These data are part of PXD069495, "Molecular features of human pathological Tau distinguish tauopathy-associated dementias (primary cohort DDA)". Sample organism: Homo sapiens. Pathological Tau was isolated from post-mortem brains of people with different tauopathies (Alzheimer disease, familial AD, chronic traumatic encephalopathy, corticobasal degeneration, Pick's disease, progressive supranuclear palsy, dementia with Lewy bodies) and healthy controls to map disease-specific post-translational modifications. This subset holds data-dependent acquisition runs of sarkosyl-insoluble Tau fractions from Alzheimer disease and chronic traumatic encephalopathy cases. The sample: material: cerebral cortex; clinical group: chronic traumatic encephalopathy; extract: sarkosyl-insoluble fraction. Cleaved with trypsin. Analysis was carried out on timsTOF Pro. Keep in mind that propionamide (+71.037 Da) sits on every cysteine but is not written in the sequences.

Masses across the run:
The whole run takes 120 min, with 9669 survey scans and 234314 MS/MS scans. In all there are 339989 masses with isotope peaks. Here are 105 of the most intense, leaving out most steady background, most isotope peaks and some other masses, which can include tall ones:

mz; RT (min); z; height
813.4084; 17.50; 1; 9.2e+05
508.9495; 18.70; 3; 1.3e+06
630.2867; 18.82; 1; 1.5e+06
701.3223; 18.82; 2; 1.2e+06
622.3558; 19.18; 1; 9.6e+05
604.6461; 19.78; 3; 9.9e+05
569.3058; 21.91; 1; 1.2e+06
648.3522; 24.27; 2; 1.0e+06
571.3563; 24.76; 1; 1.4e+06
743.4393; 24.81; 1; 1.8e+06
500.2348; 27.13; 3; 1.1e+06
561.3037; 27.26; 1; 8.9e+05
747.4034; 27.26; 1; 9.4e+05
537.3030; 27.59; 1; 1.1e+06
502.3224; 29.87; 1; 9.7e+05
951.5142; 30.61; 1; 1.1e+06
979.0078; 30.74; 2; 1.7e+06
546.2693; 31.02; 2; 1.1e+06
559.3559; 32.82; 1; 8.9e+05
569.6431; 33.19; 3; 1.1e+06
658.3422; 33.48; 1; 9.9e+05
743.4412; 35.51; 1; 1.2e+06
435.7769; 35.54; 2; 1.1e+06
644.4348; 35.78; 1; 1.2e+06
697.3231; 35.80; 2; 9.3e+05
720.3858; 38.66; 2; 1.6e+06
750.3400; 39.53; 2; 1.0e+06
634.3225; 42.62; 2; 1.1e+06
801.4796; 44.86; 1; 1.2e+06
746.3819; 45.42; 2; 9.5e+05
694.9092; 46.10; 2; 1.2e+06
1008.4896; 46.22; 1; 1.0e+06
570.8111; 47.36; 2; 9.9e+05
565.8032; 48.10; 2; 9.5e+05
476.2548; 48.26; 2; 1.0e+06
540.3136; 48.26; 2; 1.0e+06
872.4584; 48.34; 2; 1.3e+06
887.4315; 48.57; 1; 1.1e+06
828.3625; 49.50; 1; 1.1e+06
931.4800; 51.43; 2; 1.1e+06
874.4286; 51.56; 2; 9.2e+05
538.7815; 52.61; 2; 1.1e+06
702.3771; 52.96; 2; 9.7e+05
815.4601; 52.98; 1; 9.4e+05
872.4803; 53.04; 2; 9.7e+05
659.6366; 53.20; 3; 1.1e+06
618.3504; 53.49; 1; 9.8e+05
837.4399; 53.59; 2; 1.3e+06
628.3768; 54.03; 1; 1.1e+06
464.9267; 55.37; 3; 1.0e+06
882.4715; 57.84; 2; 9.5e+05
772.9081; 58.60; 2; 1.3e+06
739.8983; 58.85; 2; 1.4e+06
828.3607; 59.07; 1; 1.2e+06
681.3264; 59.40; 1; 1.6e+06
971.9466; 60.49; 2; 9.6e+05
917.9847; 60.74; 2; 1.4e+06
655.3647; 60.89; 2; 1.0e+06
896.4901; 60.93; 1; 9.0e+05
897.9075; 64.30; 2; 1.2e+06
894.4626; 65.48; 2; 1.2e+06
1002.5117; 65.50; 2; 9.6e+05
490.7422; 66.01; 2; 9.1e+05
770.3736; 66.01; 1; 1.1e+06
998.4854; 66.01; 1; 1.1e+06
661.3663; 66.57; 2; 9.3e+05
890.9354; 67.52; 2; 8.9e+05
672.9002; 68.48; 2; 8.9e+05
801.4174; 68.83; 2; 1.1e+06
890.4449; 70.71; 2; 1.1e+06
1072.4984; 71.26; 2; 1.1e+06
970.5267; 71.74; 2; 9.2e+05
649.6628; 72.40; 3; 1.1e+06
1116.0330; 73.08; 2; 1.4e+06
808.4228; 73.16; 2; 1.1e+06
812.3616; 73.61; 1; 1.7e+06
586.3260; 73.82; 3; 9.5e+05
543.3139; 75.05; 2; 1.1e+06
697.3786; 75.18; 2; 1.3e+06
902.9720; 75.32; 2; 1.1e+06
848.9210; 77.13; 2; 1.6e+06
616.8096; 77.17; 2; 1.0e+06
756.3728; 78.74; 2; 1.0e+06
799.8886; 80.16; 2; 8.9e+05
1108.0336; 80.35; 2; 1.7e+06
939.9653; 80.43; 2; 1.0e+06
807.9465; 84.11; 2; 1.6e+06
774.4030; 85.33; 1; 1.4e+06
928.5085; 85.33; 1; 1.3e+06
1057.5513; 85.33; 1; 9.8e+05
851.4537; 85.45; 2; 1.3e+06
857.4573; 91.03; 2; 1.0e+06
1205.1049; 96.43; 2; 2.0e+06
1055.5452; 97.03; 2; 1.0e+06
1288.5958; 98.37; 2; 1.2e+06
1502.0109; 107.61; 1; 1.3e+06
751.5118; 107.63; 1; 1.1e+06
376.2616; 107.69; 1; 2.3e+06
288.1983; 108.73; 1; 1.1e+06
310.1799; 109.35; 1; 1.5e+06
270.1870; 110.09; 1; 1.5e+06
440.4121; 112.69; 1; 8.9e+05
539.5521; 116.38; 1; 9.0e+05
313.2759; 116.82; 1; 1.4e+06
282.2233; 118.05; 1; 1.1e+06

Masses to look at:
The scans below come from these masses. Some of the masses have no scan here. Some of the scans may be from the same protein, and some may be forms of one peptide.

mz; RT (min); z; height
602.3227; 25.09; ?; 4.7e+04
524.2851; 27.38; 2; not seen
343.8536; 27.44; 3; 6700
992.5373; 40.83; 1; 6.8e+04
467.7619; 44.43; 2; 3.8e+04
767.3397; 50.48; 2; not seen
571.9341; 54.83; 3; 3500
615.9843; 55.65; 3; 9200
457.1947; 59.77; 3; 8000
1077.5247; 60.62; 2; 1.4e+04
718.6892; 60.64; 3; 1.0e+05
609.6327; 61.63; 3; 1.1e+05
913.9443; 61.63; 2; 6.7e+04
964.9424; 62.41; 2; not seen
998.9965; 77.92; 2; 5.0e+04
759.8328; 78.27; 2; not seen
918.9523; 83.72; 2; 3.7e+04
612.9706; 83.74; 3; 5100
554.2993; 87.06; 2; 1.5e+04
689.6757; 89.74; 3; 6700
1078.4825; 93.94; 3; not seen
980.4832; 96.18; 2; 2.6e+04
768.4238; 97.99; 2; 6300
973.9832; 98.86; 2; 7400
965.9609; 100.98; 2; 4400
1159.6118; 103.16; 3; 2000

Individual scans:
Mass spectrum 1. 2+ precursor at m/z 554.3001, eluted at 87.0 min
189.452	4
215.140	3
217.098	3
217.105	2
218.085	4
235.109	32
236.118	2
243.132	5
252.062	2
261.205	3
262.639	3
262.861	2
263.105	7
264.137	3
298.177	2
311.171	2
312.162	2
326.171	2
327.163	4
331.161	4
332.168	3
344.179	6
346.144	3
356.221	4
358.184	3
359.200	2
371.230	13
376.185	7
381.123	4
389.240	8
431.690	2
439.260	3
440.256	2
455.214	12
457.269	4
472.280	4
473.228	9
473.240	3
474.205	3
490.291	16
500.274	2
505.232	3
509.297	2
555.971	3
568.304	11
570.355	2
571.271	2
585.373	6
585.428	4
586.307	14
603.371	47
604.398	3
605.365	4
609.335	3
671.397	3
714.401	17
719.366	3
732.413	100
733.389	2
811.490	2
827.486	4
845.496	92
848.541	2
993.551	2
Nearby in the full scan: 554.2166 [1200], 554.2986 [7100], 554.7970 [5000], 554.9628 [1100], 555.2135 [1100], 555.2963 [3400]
Sequence: N[Deamidated]FLELTELK (confidence 90%)
From: V-type proton ATPase 116 kDa subunit a 1 (ATP6V0A1, Q93050)
Annotation:
ion	m/z
y_3	389.240
y_4	490.291
y_5	603.371
y_6	732.413
y_7	845.496
b_2	263.105
b_3	376.185
b_4	505.232
b_6	719.366
y_3-H2O	371.230
y_4-H2O	472.280
y_6-H2O	714.401
y_7-H2O	827.486
a_2	235.109
internal-LT	215.140
internal-LEL	356.221
internal-LELT	457.269
internal-ELTE	473.228

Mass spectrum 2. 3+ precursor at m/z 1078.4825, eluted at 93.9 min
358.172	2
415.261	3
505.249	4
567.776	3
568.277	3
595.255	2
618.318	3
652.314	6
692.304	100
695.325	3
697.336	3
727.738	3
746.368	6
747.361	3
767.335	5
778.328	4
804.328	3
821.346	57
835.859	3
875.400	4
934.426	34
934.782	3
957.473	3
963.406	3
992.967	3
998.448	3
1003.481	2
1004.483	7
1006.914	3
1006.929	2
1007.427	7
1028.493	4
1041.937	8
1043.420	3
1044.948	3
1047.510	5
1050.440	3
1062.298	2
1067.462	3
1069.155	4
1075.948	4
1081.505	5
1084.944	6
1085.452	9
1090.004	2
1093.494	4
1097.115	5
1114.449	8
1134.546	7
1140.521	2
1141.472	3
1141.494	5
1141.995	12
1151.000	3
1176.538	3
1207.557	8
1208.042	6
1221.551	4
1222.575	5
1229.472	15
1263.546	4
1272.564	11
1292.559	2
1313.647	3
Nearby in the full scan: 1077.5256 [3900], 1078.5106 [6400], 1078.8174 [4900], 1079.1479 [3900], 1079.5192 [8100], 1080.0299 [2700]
Sequence: TQQFFDEM[Oxidation]ADPDLLEESSSLLEPSEM[Oxidation]GR (confidence 90%)
From: V-type proton ATPase 116 kDa subunit a 1 (ATP6V0A1, Q93050)
Annotation:
ion	m/z
y_5	595.255
y_6	692.304
y_7	821.346
y_8	934.426
y_9	1047.510
y_10	1134.546
y_10++	567.776
b_3	358.172
b_4	505.249
b_5	652.314
b_6	767.335
b_8	1043.420
b_9	1114.449
b_10	1229.472
y_7-NH3	804.328
internal-PDLLEE	697.336
y_10++ 13C	568.277

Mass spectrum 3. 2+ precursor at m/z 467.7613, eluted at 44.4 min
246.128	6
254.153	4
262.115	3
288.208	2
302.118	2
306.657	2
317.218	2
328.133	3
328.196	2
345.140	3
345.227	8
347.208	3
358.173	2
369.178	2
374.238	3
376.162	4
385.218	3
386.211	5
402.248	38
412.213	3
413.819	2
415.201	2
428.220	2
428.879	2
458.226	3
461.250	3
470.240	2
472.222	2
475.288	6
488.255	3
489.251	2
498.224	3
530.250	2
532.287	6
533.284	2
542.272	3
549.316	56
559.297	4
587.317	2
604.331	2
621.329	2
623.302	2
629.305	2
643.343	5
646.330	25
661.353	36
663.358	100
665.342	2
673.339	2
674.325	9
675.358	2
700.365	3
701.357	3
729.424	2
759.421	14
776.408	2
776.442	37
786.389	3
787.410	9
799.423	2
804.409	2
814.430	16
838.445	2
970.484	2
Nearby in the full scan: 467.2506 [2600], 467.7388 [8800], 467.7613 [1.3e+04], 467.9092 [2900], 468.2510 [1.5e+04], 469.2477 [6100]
Sequence: GTLNFGGIR (confidence 99%)
From: V-type proton ATPase 116 kDa subunit a 1 (ATP6V0A1, Q93050)
Annotation:
ion	m/z
y_2	288.208
y_3	345.227
y_4	402.248
y_5	549.316
y_6	663.358
y_7	776.442
b_4	386.211
b_5	533.284
y_3-NH3	328.196
y_4-NH3	385.218
y_5-NH3	532.287
y_6-NH3	646.330
y_7-NH3	759.421
b_3-H2O	254.153
b_4-NH3	369.178
b_7-H2O	629.305
internal-NFGG	376.162

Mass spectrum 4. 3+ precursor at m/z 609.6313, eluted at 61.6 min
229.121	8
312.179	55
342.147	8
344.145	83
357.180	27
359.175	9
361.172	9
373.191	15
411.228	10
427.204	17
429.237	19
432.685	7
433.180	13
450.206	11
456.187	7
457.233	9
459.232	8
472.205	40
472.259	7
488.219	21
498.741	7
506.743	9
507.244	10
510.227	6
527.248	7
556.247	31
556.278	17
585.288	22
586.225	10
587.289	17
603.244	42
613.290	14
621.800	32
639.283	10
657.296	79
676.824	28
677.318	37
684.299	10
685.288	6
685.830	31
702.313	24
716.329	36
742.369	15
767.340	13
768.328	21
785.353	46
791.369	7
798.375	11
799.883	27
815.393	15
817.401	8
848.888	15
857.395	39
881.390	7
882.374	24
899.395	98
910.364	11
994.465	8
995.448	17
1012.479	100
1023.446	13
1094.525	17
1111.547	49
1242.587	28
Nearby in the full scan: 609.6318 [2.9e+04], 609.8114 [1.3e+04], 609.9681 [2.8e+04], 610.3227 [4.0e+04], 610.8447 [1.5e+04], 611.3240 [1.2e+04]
Sequence: IDDLQMVLNQTEDHR (confidence 99%)
From: V-type proton ATPase 116 kDa subunit a 1 (ATP6V0A1, Q93050)
Annotation:
ion	m/z
y_2	312.179
y_3	427.204
y_4	556.247
y_5	657.296
y_6	785.353
y_7	899.395
y_7++	450.206
y_8	1012.479
y_8++	506.743
y_9	1111.547
y_9++	556.278
y_10	1242.587
y_10++	621.800
y_11++	685.830
y_12++	742.369
y_13++	799.883
y_14++	857.395
b_2	229.121
b_3	344.145
b_4	457.233
b_5	585.288
b_6	716.329
b_7	815.393
y_5-H2O	639.283
y_6-H2O	767.340
y_6-NH3	768.328
y_7-H2O	881.390
y_7-NH3	882.374
y_8-H2O	994.465
y_8-NH3	995.448
y_9-NH3	1094.525
y_10-NH3++	613.290
y_11-H2O++	676.824
y_11-NH3++	677.318
y_13-NH3++	791.369
y_14-NH3++	848.888
b_7-NH3	798.375
a_4	429.237
internal-DLQ	357.180
internal-QMV	359.175
internal-LQM	373.191
internal-DDLQ	472.205
internal-LQMV	472.259
internal-DLQM	488.219
y_8++ 13C	507.244

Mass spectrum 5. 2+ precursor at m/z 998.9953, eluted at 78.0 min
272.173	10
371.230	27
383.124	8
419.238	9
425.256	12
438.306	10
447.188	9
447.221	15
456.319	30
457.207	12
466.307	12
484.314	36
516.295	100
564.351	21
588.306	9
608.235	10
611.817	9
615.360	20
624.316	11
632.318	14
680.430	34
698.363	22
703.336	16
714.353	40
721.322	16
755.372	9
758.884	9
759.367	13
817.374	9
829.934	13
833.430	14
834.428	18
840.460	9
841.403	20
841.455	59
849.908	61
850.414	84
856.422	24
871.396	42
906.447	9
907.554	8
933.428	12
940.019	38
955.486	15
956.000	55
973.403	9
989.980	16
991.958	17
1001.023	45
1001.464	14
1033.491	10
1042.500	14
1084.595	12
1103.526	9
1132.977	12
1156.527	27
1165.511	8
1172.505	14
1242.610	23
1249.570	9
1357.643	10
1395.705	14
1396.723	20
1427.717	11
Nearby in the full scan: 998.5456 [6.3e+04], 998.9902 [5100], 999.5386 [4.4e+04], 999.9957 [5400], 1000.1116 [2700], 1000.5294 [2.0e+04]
Sequence: ANIPIMDTGENPEVPFPR (confidence 99%)
From: V-type proton ATPase 116 kDa subunit a 1 (ATP6V0A1, Q93050)
Annotation:
ion	m/z
y_2	272.173
y_3	419.238
y_4	516.295
y_5	615.360
y_7	841.455
y_8	955.486
y_11	1242.610
y_12	1357.643
y_15++	849.908
y_16++	906.447
b_7	755.372
b_8	856.422
b_10	1042.500
b_11	1156.527
y_15-NH3++	841.403
precursor-H2O++	989.980
internal-PIMD	457.207
y_15++ 13C	850.414

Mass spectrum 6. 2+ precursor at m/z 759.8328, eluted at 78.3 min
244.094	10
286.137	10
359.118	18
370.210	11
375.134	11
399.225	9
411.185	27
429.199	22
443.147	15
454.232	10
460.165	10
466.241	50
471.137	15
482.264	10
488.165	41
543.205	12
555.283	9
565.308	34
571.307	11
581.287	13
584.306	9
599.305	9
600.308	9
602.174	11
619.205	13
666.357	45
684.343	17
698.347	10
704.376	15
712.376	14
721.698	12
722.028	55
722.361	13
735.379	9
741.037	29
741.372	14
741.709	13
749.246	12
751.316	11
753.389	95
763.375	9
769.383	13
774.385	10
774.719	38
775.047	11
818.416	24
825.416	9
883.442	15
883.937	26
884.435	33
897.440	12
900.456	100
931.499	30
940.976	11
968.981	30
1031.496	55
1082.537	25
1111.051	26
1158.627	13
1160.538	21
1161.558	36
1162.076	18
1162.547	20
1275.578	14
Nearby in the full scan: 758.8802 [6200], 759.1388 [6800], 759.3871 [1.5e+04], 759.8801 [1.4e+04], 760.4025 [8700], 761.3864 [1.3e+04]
Sequence: NEN[Deamidated]EMFSTVFSGR (confidence 98%)
From: V-type proton ATPase 116 kDa subunit a 1 (ATP6V0A1, Q93050)
Annotation:
ion	m/z
y_4	466.241
y_5	565.308
y_6	666.357
y_7	753.389
y_8	900.456
y_9	1031.496
y_10	1160.538
y_11	1275.578
b_2	244.094
b_3	359.118
b_4	488.165
b_5	619.205
y_7-H2O	735.379
b_4-NH3	471.137
b_5-NH3	602.174
b_6-NH3	749.246
a_4	460.165
precursor-NH3++	751.316

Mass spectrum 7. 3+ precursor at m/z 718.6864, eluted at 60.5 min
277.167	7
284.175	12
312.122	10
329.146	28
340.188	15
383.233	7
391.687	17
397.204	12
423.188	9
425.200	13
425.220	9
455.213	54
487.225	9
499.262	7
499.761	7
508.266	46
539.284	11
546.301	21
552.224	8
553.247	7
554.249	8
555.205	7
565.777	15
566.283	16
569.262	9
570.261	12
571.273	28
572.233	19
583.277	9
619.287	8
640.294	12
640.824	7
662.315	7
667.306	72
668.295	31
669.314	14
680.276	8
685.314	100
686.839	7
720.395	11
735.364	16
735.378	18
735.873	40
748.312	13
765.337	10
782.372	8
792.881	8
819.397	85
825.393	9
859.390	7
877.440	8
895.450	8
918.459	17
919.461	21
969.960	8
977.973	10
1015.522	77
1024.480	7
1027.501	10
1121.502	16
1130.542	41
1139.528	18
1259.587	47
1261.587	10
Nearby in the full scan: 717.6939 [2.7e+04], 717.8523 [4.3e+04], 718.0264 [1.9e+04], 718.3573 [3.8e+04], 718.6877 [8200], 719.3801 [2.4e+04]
Sequence: QAEIENPLEDPVTGDYVHK (confidence 99%)
From: V-type proton ATPase 116 kDa subunit a 1 (ATP6V0A1, Q93050)
Annotation:
ion	m/z
y_2	284.175
y_3	383.233
y_4	546.301
y_7	819.397
y_8	918.459
y_9	1015.522
y_9++	508.266
y_10	1130.542
y_10++	565.777
y_11	1259.587
y_12++	686.839
y_13++	735.364
y_17++	977.973
b_3	329.146
b_5	571.273
b_6	685.314
b_7	782.372
b_8	895.450
b_9	1024.480
b_10	1139.528
y_9-H2O++	499.262
b_3-NH3	312.122
b_4-NH3	425.200
b_5-NH3	554.249
b_6-H2O	667.306
b_6-NH3	668.295
b_7-NH3	765.337
b_8-H2O	877.440
b_10-H2O	1121.502
internal-PLE	340.188
internal-PLED	455.213
y_9-H2O++ 13C	499.761
y_10++ 13C	566.283

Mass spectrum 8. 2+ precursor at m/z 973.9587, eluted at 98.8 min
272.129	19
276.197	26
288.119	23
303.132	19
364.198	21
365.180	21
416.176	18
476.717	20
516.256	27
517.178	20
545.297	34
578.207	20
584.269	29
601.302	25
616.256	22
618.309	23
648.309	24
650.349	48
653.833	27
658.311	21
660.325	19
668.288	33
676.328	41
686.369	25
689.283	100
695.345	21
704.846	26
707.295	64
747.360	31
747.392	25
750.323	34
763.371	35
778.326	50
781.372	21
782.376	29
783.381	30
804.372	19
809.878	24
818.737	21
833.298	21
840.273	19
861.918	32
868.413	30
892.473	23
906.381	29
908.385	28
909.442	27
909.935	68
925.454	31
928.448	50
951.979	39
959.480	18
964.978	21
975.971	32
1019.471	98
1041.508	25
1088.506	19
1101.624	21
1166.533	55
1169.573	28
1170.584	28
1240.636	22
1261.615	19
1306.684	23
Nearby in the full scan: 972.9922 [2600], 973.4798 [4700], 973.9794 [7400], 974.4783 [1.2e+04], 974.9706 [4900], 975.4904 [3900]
Sequence: SEEM[Oxidation]TLAQLFLQSEAAY (confidence 90%)
From: V-type proton ATPase 116 kDa subunit a 1 (ATP6V0A1, Q93050)
Annotation:
ion	m/z
y_6	668.288
y_7	781.372
y_8	928.448
y_9	1041.508
y_10	1169.573
y_11	1240.636
b_6	707.295
b_7	778.326
b_8	906.381
b_9	1019.471
b_10	1166.533
y_7-H2O	763.371
b_6-H2O	689.283
b_11-H2O	1261.615
internal-SEA	288.119
internal-QSEA	416.176
y_10 13C	1170.584

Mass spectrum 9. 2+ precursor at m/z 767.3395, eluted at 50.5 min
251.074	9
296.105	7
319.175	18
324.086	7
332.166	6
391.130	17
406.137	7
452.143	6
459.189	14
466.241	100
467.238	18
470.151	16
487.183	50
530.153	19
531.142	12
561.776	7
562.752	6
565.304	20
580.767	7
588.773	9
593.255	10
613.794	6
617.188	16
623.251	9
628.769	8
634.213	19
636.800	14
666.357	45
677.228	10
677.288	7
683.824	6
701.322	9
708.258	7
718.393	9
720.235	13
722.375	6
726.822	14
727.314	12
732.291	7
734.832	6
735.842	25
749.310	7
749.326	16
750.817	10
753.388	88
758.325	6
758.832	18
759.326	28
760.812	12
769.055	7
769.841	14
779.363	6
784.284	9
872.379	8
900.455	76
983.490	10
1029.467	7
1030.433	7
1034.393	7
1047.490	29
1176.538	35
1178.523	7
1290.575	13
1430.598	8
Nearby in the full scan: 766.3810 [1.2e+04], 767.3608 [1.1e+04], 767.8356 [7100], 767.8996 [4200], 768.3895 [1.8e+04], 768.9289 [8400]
Relative to scan 6, the neutral mass is about 15.01 Da heavier. Shared peaks include that scan's y_4, y_5, y_6, y_7 and y_8. Shifted by that mass: scan 6's b_5 to 634.213, y_11 to 1290.575.
Sequence: NENEM[Oxidation]FSTVFSGR (confidence 99%)
From: V-type proton ATPase 116 kDa subunit a 1 (ATP6V0A1, Q93050)
Annotation:
ion	m/z
y_3	319.175
y_4	466.241
y_5	565.304
y_6	666.357
y_7	753.388
y_8	900.455
y_9	1047.490
y_10	1176.538
y_10++	588.773
y_11	1290.575
b_4	487.183
b_5	634.213
y_9-CH4SO	983.490
y_9-H2O	1029.467
b_4-NH3	470.151
b_5-NH3	617.188
precursor-H2O++	758.325
precursor-NH3++	758.832
internal-NEM[Oxidation]	391.130

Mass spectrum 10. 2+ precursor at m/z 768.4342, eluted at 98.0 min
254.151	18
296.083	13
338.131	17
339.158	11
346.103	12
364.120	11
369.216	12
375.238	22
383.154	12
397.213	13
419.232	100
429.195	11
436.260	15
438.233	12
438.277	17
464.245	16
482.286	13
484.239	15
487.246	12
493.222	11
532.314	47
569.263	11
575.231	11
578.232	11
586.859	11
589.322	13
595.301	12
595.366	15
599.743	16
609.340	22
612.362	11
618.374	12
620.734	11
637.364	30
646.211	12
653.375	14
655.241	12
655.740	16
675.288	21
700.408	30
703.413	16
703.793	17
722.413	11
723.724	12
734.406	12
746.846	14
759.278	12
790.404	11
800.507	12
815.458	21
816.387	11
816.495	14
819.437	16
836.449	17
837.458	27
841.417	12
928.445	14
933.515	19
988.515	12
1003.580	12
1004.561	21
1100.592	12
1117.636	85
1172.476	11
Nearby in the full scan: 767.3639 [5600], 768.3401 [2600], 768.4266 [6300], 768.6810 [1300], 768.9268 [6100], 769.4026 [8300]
Sequence: GNPVLQLNPALPGVF (confidence 75%)
From: V-type proton ATPase 116 kDa subunit a 1 (ATP6V0A1, Q93050), if the peptide is right
Annotation:
ion	m/z
y_4	419.232
y_5	532.314
y_7	700.408
b_6	609.340
b_7	722.413
b_8	836.449
b_9	933.515
b_10	1004.561
b_11	1117.636
b_5-NH3	464.245
b_8-NH3	819.437
b_11-NH3	1100.592
internal-PGV	254.151
internal-PALPG	436.260

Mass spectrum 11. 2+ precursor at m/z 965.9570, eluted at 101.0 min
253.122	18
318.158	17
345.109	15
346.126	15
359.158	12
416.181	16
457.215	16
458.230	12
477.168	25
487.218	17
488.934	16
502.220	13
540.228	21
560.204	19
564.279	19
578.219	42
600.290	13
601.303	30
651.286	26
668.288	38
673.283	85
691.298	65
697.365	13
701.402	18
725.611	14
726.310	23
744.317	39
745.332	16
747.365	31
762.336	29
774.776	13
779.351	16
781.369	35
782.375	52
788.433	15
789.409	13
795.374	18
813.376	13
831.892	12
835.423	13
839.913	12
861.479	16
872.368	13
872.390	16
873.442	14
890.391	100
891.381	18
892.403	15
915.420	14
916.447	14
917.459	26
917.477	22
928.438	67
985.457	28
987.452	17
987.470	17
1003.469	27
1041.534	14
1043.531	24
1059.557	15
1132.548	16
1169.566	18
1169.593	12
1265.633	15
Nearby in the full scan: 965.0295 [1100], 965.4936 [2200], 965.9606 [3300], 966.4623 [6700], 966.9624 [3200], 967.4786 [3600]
Relative to scan 8, the neutral mass is about 16.00 Da lighter. The peaks in common include that scan's y_6, y_7, y_8 and y_10. Moved by the same mass: that scan's b_6 to 691.298, b_7 to 762.336, b_8 to 890.391, b_9 to 1003.469.
Sequence: SEEMTLAQLFLQSEAAY (confidence 99%)
From: V-type proton ATPase 116 kDa subunit a 1 (ATP6V0A1, Q93050)
Annotation:
ion	m/z
y_2	253.122
y_5	540.228
y_6	668.288
y_7	781.369
y_8	928.438
y_9	1041.534
y_10	1169.593
b_3	346.126
b_4	477.168
b_5	578.219
b_6	691.298
b_7	762.336
b_8	890.391
b_9	1003.469
b_5-H2O	560.204
b_6-H2O	673.283
b_7-H2O	744.317
b_8-H2O	872.390
b_9-H2O	985.457
b_10-H2O	1132.548
internal-SEAA	359.158
internal-QSEA	416.181

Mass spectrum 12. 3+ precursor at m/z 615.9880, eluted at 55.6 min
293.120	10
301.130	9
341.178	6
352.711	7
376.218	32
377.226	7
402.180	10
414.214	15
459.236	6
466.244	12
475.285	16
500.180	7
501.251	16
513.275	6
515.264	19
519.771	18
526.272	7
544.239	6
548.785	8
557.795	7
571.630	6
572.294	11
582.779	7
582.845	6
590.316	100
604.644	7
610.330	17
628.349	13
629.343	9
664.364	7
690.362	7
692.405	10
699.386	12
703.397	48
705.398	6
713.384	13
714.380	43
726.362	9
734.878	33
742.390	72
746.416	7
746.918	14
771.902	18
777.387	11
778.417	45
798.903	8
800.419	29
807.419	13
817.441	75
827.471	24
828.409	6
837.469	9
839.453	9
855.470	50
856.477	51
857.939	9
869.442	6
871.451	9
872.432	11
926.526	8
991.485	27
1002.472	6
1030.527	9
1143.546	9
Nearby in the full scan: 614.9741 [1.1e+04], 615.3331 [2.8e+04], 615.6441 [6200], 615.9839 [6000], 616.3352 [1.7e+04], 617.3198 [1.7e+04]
Sequence: IYHTLNLCNIDVTQK (confidence 99%)
From: V-type proton ATPase 116 kDa subunit a 1 (ATP6V0A1, Q93050)
Annotation:
ion	m/z
y_3	376.218
y_4	475.285
y_5	590.316
y_6	703.397
y_7	817.441
y_8	991.485
b_3	414.214
b_4	515.264
b_5	628.349
b_6	742.390
b_7	855.470
b_9	1143.546
b_9++	572.294
y_7-NH3	800.419
y_14-H2O++	857.939
b_5-H2O	610.330
b_7-H2O	837.469
b_13-H2O++	777.387
internal-YH	301.130
internal-YHT	402.180
internal-HTLN	466.244
b_7 13C	856.477

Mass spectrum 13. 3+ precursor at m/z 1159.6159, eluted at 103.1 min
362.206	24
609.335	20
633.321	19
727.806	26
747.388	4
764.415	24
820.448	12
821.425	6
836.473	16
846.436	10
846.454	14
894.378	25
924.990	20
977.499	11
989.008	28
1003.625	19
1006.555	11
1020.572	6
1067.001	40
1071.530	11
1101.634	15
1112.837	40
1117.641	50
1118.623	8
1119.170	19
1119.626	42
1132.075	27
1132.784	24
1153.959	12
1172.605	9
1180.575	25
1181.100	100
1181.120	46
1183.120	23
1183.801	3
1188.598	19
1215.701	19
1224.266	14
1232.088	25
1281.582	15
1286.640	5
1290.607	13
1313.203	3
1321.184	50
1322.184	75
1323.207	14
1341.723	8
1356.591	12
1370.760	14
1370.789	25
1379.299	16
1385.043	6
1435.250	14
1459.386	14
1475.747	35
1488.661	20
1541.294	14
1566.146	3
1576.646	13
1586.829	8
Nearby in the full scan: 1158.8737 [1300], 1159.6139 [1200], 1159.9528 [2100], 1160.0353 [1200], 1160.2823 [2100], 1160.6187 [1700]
Sequence: GNPVLQLNPALPGVFGGPYPFGIDPIWNIATNK (confidence 90%)
From: V-type proton ATPase 116 kDa subunit a 1 (ATP6V0A1, Q93050)
Annotation:
ion	m/z
y_3	362.206
y_7	846.454
y_12	1341.723
y_21++	1132.075
y_25++	1321.184
b_6	609.335
b_8	836.473
b_11	1117.641
b_14	1370.789
precursor-NH3+++	1153.959

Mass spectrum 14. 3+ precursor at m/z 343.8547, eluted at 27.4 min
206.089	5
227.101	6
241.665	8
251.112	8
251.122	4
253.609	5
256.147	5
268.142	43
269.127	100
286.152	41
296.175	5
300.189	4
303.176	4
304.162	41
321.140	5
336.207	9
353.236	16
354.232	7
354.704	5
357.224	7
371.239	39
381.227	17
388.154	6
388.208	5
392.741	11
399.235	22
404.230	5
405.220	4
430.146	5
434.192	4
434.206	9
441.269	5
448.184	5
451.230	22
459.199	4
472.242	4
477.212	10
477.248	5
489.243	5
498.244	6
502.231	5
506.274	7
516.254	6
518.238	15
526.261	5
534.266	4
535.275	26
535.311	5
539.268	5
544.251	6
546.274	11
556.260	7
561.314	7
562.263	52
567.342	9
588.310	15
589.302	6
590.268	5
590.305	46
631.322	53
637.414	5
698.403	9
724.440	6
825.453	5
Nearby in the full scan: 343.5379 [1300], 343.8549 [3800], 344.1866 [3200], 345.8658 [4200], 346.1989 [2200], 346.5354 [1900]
Sequence: ERIPT[Dehydrated]FER (confidence 90%)
From: V-type proton ATPase 116 kDa subunit a 1 (ATP6V0A1, Q93050)
Annotation:
ion	m/z
y_2	304.162
y_3	451.230
y_4	534.266
y_5	631.322
b_2	286.152
b_3	399.235
y_3-NH3	434.206
y_4-H2O	516.254
b_2-H2O	268.142
b_2-NH3	269.127
b_3-H2O	381.227
b_5-H2O	561.314
a_3	371.239

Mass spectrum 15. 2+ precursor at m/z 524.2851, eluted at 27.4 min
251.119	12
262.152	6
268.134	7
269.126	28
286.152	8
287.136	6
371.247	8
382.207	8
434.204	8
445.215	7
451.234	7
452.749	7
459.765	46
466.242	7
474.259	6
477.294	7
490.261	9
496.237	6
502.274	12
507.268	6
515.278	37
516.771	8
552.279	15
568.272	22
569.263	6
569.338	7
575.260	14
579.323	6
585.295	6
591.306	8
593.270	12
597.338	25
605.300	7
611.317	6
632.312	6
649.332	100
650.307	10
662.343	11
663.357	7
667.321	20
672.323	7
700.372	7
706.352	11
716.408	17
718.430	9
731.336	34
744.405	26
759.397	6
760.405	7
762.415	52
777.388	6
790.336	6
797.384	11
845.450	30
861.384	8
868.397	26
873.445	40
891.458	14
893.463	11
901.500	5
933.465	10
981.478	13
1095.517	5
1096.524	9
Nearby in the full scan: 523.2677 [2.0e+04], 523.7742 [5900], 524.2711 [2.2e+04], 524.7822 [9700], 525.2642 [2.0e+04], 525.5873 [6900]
Against scan 14, this peptide measures about 18.01 Da heavier. Shared peaks include that scan's b_2 and y_3. Moved by the same mass: scan 14's y_4 to 552.279, y_5 to 649.332.
Sequence: ERIPTFER (confidence 99%)
From: V-type proton ATPase 116 kDa subunit a 1 (ATP6V0A1, Q93050)
Annotation:
ion	m/z
y_3	451.234
y_4	552.279
y_5	649.332
y_6	762.415
y_7++	459.765
b_2	286.152
b_5	597.338
b_6	744.405
b_7	873.445
y_2-NH3	287.136
y_3-NH3	434.204
y_5-NH3	632.312
y_7-NH3	901.500
b_2-NH3	269.126
b_3-NH3	382.207
b_5-H2O	579.323
a_5	569.338
a_6	716.408
a_7	845.450
precursor-H2O++	515.278

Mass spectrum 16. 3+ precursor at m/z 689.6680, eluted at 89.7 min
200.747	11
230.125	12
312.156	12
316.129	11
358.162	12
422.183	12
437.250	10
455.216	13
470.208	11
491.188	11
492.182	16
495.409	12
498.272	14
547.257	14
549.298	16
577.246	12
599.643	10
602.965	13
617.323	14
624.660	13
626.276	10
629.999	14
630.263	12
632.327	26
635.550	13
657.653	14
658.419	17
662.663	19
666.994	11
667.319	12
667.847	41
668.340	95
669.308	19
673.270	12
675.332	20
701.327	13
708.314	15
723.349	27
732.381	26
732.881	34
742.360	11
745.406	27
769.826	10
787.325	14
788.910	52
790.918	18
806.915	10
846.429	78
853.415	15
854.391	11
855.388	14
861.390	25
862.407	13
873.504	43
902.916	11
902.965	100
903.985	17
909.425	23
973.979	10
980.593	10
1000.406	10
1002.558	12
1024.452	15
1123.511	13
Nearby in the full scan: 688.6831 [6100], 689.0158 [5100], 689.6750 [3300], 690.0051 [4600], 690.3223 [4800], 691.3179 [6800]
Sequence: DM[Oxidation]IDLEANFEKIENELK (confidence 99%)
From: V-type proton ATPase 116 kDa subunit a 1 (ATP6V0A1, Q93050)
Annotation:
ion	m/z
y_5	632.327
y_6	745.406
y_7	873.504
y_7++	437.250
y_8	1002.558
y_11++	667.847
y_12++	732.381
y_13++	788.910
y_14++	846.429
y_15++	902.965
b_4	491.188
b_3-CH4SO	312.156
b_6-CH4SO	669.308
b_8-CH4SO	854.391
precursor-CH4SO+++	668.340
internal-DLE	358.162
y_12++ 13C	732.881

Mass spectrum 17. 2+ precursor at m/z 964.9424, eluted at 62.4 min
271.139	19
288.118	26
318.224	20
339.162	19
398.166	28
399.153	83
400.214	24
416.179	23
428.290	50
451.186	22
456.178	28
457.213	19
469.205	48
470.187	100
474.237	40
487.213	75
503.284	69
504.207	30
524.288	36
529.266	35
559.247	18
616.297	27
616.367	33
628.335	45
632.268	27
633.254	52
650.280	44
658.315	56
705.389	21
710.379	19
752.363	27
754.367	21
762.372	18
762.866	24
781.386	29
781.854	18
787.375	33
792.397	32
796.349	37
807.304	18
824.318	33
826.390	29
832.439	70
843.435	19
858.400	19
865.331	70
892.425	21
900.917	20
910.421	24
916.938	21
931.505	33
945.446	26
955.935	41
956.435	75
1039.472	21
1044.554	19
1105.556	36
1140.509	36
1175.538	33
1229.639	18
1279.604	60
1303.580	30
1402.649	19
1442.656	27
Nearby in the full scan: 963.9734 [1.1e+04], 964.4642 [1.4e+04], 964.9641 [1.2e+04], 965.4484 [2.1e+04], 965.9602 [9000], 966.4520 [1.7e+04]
Sequence: QSEAAYCCVSELGELGK (confidence 99%)
From: V-type proton ATPase 116 kDa subunit a 1 (ATP6V0A1, Q93050)
Annotation:
ion	m/z
y_5	503.284
y_6	616.367
y_8	832.439
y_9	931.505
y_10	1105.556
y_11	1279.604
y_12	1442.656
y_16++	900.917
b_4	416.179
b_5	487.213
b_6	650.280
b_7	824.318
b_4-H2O	398.166
b_4-NH3	399.153
b_5-H2O	469.205
b_5-NH3	470.187
b_6-H2O	632.268
b_6-NH3	633.254
b_7-NH3	807.304
precursor-H2O++	955.935
precursor-NH3++	956.435
internal-SEA	288.118

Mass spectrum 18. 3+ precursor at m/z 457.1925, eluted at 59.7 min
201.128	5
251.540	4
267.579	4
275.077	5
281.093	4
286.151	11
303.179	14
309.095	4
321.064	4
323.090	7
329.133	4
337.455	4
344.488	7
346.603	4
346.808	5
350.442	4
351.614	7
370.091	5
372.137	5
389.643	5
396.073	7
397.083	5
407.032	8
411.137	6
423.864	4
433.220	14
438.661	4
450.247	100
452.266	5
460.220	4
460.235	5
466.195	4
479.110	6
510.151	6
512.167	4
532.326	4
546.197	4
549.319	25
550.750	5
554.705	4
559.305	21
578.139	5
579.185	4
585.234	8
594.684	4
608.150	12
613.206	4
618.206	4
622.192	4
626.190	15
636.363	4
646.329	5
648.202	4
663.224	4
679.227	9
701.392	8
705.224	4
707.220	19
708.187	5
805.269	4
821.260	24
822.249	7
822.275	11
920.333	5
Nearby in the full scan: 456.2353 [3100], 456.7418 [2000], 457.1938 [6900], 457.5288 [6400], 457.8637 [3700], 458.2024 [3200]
Sequence: DLNPDVNVFQR, carrying an iron(III) ion in place of three protons (+52.911 Da) at an undetermined site (confidence 90%)
From: V-type proton ATPase 116 kDa subunit a 1 (ATP6V0A1, Q93050)
Annotation:
ion	m/z
y_2	303.179
y_3	450.247
y_4	549.319
b_3	396.073
b_5	608.150
b_6	707.220
b_7	821.260
b_8	920.333
y_2-NH3	286.151
y_3-NH3	433.220
y_5-NH3	646.329
a_6	679.227

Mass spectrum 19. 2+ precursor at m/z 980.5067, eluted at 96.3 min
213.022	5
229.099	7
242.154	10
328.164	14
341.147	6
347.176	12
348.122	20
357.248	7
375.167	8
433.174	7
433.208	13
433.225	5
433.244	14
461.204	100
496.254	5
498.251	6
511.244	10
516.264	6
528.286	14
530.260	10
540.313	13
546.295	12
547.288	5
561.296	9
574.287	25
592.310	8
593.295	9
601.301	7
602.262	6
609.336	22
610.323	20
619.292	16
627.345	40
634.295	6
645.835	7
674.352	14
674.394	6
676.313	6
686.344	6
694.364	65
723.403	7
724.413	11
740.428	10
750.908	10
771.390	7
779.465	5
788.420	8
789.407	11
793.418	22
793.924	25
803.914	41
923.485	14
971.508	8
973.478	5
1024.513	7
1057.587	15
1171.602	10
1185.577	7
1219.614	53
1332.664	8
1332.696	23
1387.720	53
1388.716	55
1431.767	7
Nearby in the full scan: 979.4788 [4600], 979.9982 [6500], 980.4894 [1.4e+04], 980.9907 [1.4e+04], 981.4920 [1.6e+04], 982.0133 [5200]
Sequence: GGPYPFGIDPIWNIATNK (confidence 55%)
From: V-type proton ATPase 116 kDa subunit a 1 (ATP6V0A1, Q93050), if the peptide is right
Annotation:
ion	m/z
y_4	433.244
y_10	1171.602
y_14++	793.418
y_16++	923.485
b_4	375.167
b_6	619.292
b_7	676.313
b_8	789.407
b_8-H2O	771.390
a_4	347.176
precursor-H2O++	971.508
y_14++ 13C	793.924

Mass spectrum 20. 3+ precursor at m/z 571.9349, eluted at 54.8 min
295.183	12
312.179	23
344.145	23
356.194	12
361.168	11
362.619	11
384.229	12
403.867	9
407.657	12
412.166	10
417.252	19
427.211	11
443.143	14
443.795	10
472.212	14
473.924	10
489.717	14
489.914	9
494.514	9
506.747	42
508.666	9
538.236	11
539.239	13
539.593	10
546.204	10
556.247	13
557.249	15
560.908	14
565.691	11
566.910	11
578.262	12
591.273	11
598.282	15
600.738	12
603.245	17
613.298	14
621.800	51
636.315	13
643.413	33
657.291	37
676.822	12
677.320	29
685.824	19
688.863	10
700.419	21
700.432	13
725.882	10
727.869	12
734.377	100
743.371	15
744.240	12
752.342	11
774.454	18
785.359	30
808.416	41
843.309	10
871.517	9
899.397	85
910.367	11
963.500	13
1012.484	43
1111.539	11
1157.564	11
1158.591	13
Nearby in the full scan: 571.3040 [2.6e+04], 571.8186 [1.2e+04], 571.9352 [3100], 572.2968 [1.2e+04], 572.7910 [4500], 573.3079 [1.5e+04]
Relative to scan 4, this peptide measures about 113.09 Da lighter. Shared peaks include scan 4's y_5, y_6, y_7, y_8, y_8++, y_9, y_10++ and y_11++. Moved by the same mass: scan 4's b_4 to 344.145 (b_3 here), b_6 to 603.245 (b_5 here).
Sequence: DDLQMVLNQTEDHR (confidence 99%)
From: V-type proton ATPase 116 kDa subunit a 1 (ATP6V0A1, Q93050)
Annotation:
ion	m/z
y_2	312.179
y_3	427.211
y_4	556.247
y_5	657.291
y_6	785.359
y_7	899.397
y_8	1012.484
y_8++	506.747
y_9	1111.539
y_10++	621.800
y_11++	685.824
b_3	344.145
b_4	472.212
b_5	603.245
y_4-H2O	538.236
y_11-H2O++	676.822
y_11-NH3++	677.320
internal-LNQ	356.194

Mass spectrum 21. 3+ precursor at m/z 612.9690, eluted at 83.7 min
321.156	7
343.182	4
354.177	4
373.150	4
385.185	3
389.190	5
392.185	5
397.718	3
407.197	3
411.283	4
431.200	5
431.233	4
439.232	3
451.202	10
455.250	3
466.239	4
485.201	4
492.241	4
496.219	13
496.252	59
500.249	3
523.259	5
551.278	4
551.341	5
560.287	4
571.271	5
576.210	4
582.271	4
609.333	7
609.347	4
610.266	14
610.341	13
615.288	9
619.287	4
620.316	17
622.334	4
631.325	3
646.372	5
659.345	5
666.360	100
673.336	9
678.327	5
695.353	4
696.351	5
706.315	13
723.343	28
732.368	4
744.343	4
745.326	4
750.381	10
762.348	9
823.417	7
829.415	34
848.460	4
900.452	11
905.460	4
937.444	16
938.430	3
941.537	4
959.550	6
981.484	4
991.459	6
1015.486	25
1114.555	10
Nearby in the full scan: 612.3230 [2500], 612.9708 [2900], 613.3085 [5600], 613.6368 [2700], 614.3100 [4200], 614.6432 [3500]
Sequence: YGFQNIVDAYGIGTYR (confidence 99%)
From: V-type proton ATPase 116 kDa subunit a 1 (ATP6V0A1, Q93050)
Annotation:
ion	m/z
y_3	439.232
y_4	496.252
y_5	609.333
y_6	666.360
y_7	829.415
y_8	900.452
y_9	1015.486
y_10	1114.555
b_4	496.219
b_5	610.266
b_6	723.343
b_8	937.444
y_2-NH3	321.156
b_6-NH3	706.315
b_9-NH3	991.459
a_5	582.271
a_6	695.353

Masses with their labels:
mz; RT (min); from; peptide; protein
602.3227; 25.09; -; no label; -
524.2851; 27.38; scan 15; ERIPTFER; ATP6V0A1
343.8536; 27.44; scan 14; ERIPT[Dehydrated]FER; ATP6V0A1
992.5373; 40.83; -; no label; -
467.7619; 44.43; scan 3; GTLNFGGIR; ATP6V0A1
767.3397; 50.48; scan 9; NENEM[Oxidation]FSTVFSGR; ATP6V0A1
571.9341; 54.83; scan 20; DDLQMVLNQTEDHR; ATP6V0A1
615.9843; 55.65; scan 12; IYHTLNLCNIDVTQK; ATP6V0A1
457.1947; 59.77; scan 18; DLNPDVNVFQR, carrying an iron(III) ion in place of three protons (+52.911 Da) at an undetermined site; ATP6V0A1
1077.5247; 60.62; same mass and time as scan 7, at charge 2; QAEIENPLEDPVTGDYVHK; ATP6V0A1
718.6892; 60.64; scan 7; QAEIENPLEDPVTGDYVHK; ATP6V0A1
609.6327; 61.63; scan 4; IDDLQMVLNQTEDHR; ATP6V0A1
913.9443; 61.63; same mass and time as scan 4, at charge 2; IDDLQMVLNQTEDHR; ATP6V0A1
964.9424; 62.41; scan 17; QSEAAYCCVSELGELGK; ATP6V0A1
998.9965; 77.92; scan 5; ANIPIMDTGENPEVPFPR; ATP6V0A1
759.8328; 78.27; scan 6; NEN[Deamidated]EMFSTVFSGR; ATP6V0A1
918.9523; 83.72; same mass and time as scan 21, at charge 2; YGFQNIVDAYGIGTYR; ATP6V0A1
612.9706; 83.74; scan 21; YGFQNIVDAYGIGTYR; ATP6V0A1
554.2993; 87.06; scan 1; N[Deamidated]FLELTELK; ATP6V0A1
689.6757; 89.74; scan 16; DM[Oxidation]IDLEANFEKIENELK; ATP6V0A1
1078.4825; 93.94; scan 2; TQQFFDEM[Oxidation]ADPDLLEESSSLLEPSEM[Oxidation]GR; ATP6V0A1
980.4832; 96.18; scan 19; GGPYPFGIDPIWNIATNK (uncertain); ATP6V0A1, if the peptide is right
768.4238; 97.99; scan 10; GNPVLQLNPALPGVF (uncertain); ATP6V0A1, if the peptide is right
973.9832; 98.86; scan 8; SEEM[Oxidation]TLAQLFLQSEAAY; ATP6V0A1
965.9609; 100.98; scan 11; SEEMTLAQLFLQSEAAY; ATP6V0A1
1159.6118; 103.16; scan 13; GNPVLQLNPALPGVFGGPYPFGIDPIWNIATNK; ATP6V0A1

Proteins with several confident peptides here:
- Scans 1, 2, 3, 4, 5, 6, 7, 8, 9, 11, 12, 13, 14, 15, 16, 17, 18, 20 and 21: 16 peptides of V-type proton ATPase 116 kDa subunit a 1 (ATP6V0A1, Q93050). These scans cover residues 7-34, 39-49, 75-109, 121-129, 135-162, 178-185, 199-217, 265-279, 303-317, 372-387, 435-447, 496-528 and 669-677 of its 837 residues. Scans 10 and 19 may belong here too.